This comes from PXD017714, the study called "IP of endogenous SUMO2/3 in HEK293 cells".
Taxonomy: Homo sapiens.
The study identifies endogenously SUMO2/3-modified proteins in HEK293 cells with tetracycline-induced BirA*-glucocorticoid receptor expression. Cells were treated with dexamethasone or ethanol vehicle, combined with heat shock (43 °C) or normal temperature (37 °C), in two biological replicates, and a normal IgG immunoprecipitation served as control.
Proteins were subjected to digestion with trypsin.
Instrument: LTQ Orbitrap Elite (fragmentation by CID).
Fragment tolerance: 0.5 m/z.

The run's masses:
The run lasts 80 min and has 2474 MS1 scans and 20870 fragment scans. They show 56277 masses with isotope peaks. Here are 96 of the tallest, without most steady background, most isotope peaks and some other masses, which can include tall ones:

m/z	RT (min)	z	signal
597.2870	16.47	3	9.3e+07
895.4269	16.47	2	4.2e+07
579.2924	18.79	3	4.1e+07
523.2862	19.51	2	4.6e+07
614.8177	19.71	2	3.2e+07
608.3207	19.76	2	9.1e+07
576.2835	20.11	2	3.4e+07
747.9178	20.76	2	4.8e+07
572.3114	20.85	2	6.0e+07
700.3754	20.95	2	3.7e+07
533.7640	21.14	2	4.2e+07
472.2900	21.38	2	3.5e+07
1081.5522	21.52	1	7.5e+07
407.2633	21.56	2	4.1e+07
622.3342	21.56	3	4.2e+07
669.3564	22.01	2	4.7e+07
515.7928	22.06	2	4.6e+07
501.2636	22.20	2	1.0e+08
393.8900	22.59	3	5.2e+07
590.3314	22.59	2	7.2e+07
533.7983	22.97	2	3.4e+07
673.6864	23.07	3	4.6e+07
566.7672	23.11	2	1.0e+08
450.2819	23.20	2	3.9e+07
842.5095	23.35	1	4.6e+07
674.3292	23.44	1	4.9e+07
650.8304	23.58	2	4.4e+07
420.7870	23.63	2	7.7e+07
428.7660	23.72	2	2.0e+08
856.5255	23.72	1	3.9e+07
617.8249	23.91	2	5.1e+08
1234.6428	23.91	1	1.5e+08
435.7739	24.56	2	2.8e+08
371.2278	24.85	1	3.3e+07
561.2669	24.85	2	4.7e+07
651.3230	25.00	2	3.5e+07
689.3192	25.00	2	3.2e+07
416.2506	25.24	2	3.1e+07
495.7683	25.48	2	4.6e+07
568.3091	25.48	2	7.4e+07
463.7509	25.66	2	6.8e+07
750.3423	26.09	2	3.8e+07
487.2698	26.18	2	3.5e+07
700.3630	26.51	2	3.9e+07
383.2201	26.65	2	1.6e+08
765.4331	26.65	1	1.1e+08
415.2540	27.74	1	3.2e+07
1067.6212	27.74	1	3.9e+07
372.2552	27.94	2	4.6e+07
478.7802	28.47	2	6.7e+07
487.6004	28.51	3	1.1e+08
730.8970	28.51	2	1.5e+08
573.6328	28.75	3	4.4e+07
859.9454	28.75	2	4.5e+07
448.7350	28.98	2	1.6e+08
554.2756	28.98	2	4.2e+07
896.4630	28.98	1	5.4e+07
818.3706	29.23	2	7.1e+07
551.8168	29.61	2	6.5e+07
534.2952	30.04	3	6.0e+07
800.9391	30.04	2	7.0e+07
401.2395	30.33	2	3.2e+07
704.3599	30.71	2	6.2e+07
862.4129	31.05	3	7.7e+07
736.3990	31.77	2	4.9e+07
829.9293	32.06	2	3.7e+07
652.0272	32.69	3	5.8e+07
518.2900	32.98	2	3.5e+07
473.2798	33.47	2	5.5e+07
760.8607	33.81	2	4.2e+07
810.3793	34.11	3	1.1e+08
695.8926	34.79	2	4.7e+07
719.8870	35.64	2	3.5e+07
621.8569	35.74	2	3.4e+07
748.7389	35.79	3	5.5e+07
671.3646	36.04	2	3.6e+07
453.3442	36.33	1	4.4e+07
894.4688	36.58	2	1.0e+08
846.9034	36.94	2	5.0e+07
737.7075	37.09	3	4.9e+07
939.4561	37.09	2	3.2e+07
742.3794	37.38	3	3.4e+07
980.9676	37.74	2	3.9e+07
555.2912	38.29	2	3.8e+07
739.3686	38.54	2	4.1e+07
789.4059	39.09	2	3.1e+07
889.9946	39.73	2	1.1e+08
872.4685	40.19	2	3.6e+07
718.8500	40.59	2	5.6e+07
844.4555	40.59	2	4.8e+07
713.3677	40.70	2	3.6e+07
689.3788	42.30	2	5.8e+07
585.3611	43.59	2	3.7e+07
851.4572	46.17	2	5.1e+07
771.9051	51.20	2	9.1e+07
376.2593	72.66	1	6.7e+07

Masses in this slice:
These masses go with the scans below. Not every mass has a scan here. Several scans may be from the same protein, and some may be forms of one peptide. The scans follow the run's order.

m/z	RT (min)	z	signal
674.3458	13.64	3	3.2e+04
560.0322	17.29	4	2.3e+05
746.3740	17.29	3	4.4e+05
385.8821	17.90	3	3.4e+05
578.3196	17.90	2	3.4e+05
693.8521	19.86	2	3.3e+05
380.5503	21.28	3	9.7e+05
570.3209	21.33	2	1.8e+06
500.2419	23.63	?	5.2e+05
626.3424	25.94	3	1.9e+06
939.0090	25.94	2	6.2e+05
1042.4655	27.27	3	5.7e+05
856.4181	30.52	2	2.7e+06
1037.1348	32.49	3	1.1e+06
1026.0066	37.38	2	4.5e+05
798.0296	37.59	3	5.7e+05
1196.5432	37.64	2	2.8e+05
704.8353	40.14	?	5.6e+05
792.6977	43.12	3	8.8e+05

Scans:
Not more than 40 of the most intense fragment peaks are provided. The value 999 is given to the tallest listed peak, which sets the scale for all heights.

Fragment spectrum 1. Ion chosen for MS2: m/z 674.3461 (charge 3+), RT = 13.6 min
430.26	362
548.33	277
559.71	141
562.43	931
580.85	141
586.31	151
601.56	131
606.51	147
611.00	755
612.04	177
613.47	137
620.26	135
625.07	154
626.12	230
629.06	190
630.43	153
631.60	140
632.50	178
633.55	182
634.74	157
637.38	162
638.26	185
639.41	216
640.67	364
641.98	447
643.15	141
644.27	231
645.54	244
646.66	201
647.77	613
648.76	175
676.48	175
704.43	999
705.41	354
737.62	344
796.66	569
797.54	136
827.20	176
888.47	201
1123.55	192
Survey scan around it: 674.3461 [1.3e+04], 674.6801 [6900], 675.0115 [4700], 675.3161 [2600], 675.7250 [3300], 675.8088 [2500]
Matched peaks: [(430.26, "y4"), (562.43, "y11^2+"), (611.00, "y12^2+"), (704.43, "b6"), (705.41, "b6 isotope"), (796.66, "b15^2+"), (1123.55, "y11")]
Candidates, best first:
1. RKGPQHPPPPSGPEEPGEK - 90%

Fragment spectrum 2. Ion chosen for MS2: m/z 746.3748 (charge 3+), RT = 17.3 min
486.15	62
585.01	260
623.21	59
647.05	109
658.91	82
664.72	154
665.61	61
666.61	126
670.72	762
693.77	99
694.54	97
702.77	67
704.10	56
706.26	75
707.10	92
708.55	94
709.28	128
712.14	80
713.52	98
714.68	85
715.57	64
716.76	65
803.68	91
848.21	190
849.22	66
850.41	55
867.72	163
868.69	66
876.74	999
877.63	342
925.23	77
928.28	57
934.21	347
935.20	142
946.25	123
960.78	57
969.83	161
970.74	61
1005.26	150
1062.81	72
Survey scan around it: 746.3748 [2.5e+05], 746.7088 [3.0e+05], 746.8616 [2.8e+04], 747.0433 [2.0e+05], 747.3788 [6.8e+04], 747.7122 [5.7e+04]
Matched peaks: [(486.15, "b5"), (585.01, "y16^3+"), (647.05, "y18^3+"), (666.61, "y12^2+"), (670.72, "y19^3+"), (848.21, "y15^2+"), (876.74, "y16^2+"), (934.21, "y17^2+"), (946.25, "b18^2+"), (969.83, "y18^2+"), (1005.26, "y19^2+"), (1062.81, "y20^2+")]
Candidates, best first:
1. LDAADGPEHGRPATHLHDTVK - 99%

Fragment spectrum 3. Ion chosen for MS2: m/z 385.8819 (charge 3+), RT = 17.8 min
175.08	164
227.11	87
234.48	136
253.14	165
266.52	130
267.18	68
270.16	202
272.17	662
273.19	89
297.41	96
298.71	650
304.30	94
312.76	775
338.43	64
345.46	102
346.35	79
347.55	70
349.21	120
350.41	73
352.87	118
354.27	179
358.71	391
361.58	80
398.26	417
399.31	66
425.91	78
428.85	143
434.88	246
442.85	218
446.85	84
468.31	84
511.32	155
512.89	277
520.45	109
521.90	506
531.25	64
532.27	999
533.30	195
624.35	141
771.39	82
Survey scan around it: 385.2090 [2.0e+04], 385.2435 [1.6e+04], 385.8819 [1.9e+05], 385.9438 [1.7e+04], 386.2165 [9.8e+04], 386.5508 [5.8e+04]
Matched peaks: [(175.08, "y1"), (253.14, "b2-NH3"), (266.52, "y4^2+"), (270.16, "b2"), (272.17, "y2"), (312.76, "b5^2+"), (398.26, "b3"), (399.31, "b3 isotope"), (442.85, "b7^2+"), (512.89, "y8-H2O^2+"), (521.90, "y8^2+"), (532.27, "y4"), (533.30, "y4 isotope"), (624.35, "b5"), (771.39, "b6")]
Candidates, best first:
1. IRQPEM(+15.99)IPR - 99%

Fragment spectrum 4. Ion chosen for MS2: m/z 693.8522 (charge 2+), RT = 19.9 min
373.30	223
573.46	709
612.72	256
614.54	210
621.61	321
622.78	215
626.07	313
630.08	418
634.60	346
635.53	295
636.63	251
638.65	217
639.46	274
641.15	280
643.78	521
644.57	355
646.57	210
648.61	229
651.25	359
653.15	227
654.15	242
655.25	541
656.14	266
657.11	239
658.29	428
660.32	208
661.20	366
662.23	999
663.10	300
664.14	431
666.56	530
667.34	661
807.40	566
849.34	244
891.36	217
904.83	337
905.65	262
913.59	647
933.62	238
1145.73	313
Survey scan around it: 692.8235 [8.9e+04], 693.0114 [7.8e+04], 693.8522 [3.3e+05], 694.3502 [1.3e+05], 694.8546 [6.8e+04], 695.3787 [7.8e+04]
Matched peaks: [(373.30, "y3"), (573.46, "y10^2+"), (614.54, "y5"), (630.08, "y11^2+"), (641.15, "b6-NH3"), (658.29, "b6"), (933.62, "y8"), (1145.73, "y10")]
Candidates, best first:
1. KLPDGM(+15.99)DQLPEK - 98%

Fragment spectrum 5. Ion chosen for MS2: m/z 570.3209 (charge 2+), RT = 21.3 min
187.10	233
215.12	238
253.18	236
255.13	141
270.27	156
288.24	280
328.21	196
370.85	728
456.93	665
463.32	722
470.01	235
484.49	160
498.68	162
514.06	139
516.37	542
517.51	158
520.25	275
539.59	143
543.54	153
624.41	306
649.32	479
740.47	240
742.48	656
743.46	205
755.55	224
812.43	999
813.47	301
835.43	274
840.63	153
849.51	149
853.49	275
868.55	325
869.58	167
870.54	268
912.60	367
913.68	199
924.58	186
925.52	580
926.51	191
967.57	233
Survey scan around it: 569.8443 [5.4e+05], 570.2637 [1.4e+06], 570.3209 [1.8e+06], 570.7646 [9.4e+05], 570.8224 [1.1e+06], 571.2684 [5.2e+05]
Compared with scan 3, this peptide measures about 16.00 Da lighter. Recurring here: that scan's b2 and b5. Moved by the same mass, divided by the ion's charge: scan 3's b6 to 755.55, y4 to 516.37, y8^2+ to 514.06.
Matched peaks: [(253.18, "b2-NH3"), (255.13, "y2-NH3"), (270.27, "b2"), (514.06, "y8^2+"), (516.37, "y4"), (517.51, "y4 isotope"), (624.41, "b5"), (742.48, "y6"), (743.46, "y6 isotope"), (755.55, "b6"), (853.49, "y7-NH3"), (868.55, "b7"), (869.58, "b7 isotope"), (870.54, "y7")]
Candidates, best first:
1. IRQPEMIPR - 99%

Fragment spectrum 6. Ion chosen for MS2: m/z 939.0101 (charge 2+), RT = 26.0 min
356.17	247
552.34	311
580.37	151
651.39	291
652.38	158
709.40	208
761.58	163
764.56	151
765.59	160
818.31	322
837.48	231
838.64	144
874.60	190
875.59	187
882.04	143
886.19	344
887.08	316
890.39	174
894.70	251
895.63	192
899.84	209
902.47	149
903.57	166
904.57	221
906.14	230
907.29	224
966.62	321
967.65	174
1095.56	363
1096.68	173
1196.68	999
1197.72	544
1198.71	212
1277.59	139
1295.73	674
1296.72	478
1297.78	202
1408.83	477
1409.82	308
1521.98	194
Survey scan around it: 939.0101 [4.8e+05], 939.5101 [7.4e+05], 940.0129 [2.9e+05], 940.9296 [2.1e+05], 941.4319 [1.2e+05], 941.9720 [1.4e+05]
Matched peaks: [(356.17, "b3"), (580.37, "y4"), (709.40, "y5"), (761.58, "y12^2+"), (764.56, "b7-H2O"), (765.59, "b7-NH3"), (818.31, "y13^2+"), (837.48, "y6"), (838.64, "y6 isotope"), (882.04, "y14^2+"), (966.62, "y7"), (967.65, "y7 isotope"), (1095.56, "y8"), (1096.68, "y8 isotope"), (1196.68, "y9"), (1197.72, "y9 isotope"), (1295.73, "y10"), (1296.72, "y10 isotope"), (1297.78, "b11"), (1408.83, "y11"), (1409.82, "y11 isotope"), (1521.98, "y12")]
Candidates, best first:
1. NQLLLVTEEKENYKR - 99%

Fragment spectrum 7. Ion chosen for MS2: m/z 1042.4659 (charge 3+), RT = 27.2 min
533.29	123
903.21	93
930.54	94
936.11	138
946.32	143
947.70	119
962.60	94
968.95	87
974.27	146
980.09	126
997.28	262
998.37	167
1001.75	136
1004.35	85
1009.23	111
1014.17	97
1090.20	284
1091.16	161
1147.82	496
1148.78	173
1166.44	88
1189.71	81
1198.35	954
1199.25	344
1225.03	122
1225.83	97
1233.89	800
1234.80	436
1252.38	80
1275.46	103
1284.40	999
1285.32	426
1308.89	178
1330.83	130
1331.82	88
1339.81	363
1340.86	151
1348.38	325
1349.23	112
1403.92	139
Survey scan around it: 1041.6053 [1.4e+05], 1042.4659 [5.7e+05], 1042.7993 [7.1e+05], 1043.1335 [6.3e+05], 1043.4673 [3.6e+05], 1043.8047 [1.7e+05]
Matched peaks: [(533.29, "y5"), (903.21, "y16^2+"), (946.32, "y17^2+"), (947.70, "b18^2+"), (980.09, "y27^3+"), (997.28, "y18^2+"), (1090.20, "y20^2+"), (1147.82, "y21^2+"), (1166.44, "b22^2+"), (1198.35, "y22^2+"), (1233.89, "y23^2+"), (1284.40, "y24^2+"), (1348.38, "y25^2+")]
Candidates, best first:
1. STNQQTATDVSTSSNIEESVNHM(+15.99)DGESLK - 90%

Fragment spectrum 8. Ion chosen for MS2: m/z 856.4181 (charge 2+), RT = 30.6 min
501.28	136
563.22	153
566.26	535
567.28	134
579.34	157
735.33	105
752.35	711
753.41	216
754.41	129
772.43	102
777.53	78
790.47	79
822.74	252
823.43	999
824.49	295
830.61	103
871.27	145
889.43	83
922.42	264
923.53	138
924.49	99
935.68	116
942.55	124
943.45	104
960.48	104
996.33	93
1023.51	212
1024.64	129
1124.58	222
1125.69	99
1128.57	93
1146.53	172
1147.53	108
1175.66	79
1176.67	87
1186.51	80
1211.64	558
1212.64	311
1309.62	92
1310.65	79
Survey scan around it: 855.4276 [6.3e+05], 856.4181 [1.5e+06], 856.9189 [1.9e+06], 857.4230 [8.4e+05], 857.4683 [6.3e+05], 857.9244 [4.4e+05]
Matched peaks: [(501.28, "b5"), (566.26, "y4"), (567.28, "y4 isotope"), (735.33, "y5-NH3"), (752.35, "y5"), (753.41, "y5 isotope"), (772.43, "b8-H2O"), (777.53, "y13^2+"), (790.47, "b8"), (823.43, "y6"), (824.49, "y6 isotope"), (889.43, "b9"), (922.42, "y7"), (923.53, "y7 isotope"), (960.48, "b10"), (1023.51, "y8"), (1024.64, "y8 isotope"), (1124.58, "y9"), (1125.69, "y9 isotope"), (1128.57, "b11-H2O"), (1146.53, "b11"), (1147.53, "b11 isotope"), (1211.64, "y10"), (1212.64, "y10 isotope"), (1309.62, "b12")]
Candidates, best first:
1. ASQDVSTTVAWYQQK - 99%

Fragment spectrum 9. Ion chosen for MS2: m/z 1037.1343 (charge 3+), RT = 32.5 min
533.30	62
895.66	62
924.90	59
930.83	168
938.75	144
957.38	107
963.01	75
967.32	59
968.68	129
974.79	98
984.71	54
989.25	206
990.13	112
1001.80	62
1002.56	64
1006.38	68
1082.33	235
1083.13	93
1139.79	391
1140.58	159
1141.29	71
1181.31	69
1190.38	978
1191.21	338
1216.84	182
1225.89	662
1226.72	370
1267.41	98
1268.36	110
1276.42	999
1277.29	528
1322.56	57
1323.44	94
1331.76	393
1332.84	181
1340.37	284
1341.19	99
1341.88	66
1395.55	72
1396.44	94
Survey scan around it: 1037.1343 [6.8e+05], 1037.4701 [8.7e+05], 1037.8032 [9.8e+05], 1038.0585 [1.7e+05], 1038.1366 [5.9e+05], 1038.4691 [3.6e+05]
Relative to scan 7, the neutral mass is about 15.99 Da lighter. Recurring here: that scan's y5. Moved by the same mass, divided by the ion's charge: that scan's y18^2+ to 989.25, y20^2+ to 1082.33, y21^2+ to 1139.79, y22^2+ to 1190.38, y23^2+ to 1225.89.
Matched peaks: [(533.30, "y5"), (938.75, "y17^2+ or b18-H2O^2+"), (974.79, "y27^3+"), (989.25, "y18^2+"), (1082.33, "y20^2+"), (1139.79, "y21^2+"), (1190.38, "y22^2+"), (1225.89, "y23^2+"), (1276.42, "y24^2+"), (1340.37, "y25^2+")]
Candidates, best first:
1. STNQQTATDVSTSSNIEESVNHMDGESLK - 90%

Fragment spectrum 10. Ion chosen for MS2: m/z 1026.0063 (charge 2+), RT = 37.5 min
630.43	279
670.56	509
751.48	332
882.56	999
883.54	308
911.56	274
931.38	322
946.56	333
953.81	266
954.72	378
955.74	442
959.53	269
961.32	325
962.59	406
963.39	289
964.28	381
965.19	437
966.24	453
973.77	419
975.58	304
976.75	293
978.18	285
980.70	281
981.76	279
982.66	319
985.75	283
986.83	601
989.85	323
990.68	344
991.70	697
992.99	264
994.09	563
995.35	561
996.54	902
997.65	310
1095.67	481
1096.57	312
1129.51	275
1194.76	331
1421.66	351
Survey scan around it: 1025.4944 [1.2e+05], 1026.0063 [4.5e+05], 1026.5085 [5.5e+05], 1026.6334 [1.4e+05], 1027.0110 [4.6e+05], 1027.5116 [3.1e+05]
Matched peaks: nothing assigned
Candidates, best first: no confident match

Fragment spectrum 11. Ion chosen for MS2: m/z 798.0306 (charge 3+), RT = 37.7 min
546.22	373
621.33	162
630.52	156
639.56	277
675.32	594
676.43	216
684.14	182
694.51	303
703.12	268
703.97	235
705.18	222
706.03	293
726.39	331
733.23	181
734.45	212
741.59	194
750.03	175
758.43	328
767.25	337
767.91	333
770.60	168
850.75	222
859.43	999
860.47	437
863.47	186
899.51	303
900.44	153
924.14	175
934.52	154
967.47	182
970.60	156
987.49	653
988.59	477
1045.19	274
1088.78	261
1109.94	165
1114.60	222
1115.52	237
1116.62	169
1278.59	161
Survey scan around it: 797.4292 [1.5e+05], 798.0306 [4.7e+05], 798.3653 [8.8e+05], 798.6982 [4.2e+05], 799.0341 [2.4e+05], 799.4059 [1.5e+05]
Matched peaks: [(546.22, "y4"), (639.56, "b11^2+ or y10^2+"), (675.32, "y5"), (676.43, "y5 isotope"), (694.51, "b12-H2O^2+"), (726.39, "y18^3+"), (758.43, "b13-H2O^2+"), (767.25, "b13^2+"), (859.43, "y7"), (860.47, "y7 isotope"), (924.14, "b16^2+"), (987.49, "y8"), (1045.19, "y17^2+ or b18^2+"), (1088.78, "y18^2+"), (1109.94, "b19^2+"), (1115.52, "y9"), (1116.62, "y9 isotope"), (1278.59, "y10")]
Candidates, best first:
1. SESPDHM(+15.99)VSQYQQALEEIER - 99%

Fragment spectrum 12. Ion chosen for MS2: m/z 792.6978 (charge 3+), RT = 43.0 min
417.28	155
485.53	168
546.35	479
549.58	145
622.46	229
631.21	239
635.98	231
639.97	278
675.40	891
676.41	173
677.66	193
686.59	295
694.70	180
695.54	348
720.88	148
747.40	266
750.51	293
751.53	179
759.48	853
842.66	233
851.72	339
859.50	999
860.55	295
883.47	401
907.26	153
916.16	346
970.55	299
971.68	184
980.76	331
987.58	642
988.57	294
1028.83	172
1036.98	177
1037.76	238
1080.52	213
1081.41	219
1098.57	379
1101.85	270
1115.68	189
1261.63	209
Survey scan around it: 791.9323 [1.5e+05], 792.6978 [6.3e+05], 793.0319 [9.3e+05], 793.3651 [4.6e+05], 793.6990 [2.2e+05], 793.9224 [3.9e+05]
Compared with scan 11, the neutral mass is about 16.00 Da lighter. Shared peaks include that scan's y4, y5, y7, y8 and y9. Moved by the same mass, divided by the ion's charge: that scan's b13^2+ to 759.48, b16^2+ to 916.16, b19^2+ to 1101.85, y18^3+ to 720.88.
Matched peaks: [(417.28, "y3"), (546.35, "y4"), (622.46, "b11-H2O^2+"), (639.97, "y10^2+"), (675.40, "y5"), (676.41, "y5 isotope"), (686.59, "b12-H2O^2+"), (695.54, "b12^2+"), (720.88, "y18^3+"), (747.40, "y12^2+"), (750.51, "b13-H2O^2+"), (759.48, "b13^2+"), (842.66, "b15-H2O^2+"), (851.72, "b15^2+"), (859.50, "y7"), (860.55, "y7 isotope"), (883.47, "b8"), (916.16, "b16^2+"), (970.55, "b9 or y8-NH3"), (980.76, "b17^2+"), (987.58, "y8"), (1036.98, "y17^2+ or b18^2+"), (1080.52, "y18^2+ or b10-H2O"), (1098.57, "b10"), (1101.85, "b19^2+"), (1115.68, "y9"), (1261.63, "b11 or y10-NH3")]
Candidates, best first:
1. SESPDHMVSQYQQALEEIER - 99%

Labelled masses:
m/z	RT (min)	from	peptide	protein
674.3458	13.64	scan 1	RKGPQHPPPPSGPEEPGEK	DIAPH3
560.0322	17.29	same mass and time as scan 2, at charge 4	LDAADGPEHGRPATHLHDTVK	MAML1
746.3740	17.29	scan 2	LDAADGPEHGRPATHLHDTVK	MAML1
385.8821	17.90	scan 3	IRQPEM(+15.99)IPR	MORC3
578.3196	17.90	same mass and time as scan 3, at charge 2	IRQPEM(+15.99)IPR	MORC3
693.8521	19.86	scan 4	KLPDGM(+15.99)DQLPEK	MORC3
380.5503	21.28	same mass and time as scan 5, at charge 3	IRQPEMIPR	MORC3
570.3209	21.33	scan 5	IRQPEMIPR	MORC3
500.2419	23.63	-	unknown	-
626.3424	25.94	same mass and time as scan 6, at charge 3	NQLLLVTEEKENYKR	MORC3
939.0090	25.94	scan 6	NQLLLVTEEKENYKR	MORC3
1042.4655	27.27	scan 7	STNQQTATDVSTSSNIEESVNHM(+15.99)DGESLK	MORC3
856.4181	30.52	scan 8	ASQDVSTTVAWYQQK	-
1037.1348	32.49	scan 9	STNQQTATDVSTSSNIEESVNHMDGESLK	MORC3
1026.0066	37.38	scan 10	unknown	-
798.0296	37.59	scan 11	SESPDHM(+15.99)VSQYQQALEEIER	MORC3
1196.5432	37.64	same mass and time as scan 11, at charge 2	SESPDHM(+15.99)VSQYQQALEEIER	MORC3
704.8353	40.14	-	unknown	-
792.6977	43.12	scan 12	SESPDHMVSQYQQALEEIER	MORC3

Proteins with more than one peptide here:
- Scans 3, 4, 5, 6, 7, 9, 11 and 12: 5 peptides of MORC family CW-type zinc finger protein 3 (MORC3, Q14149). These scans cover residues 421-432, 476-484, 701-715, 763-782 and 863-891 of its 939 residues.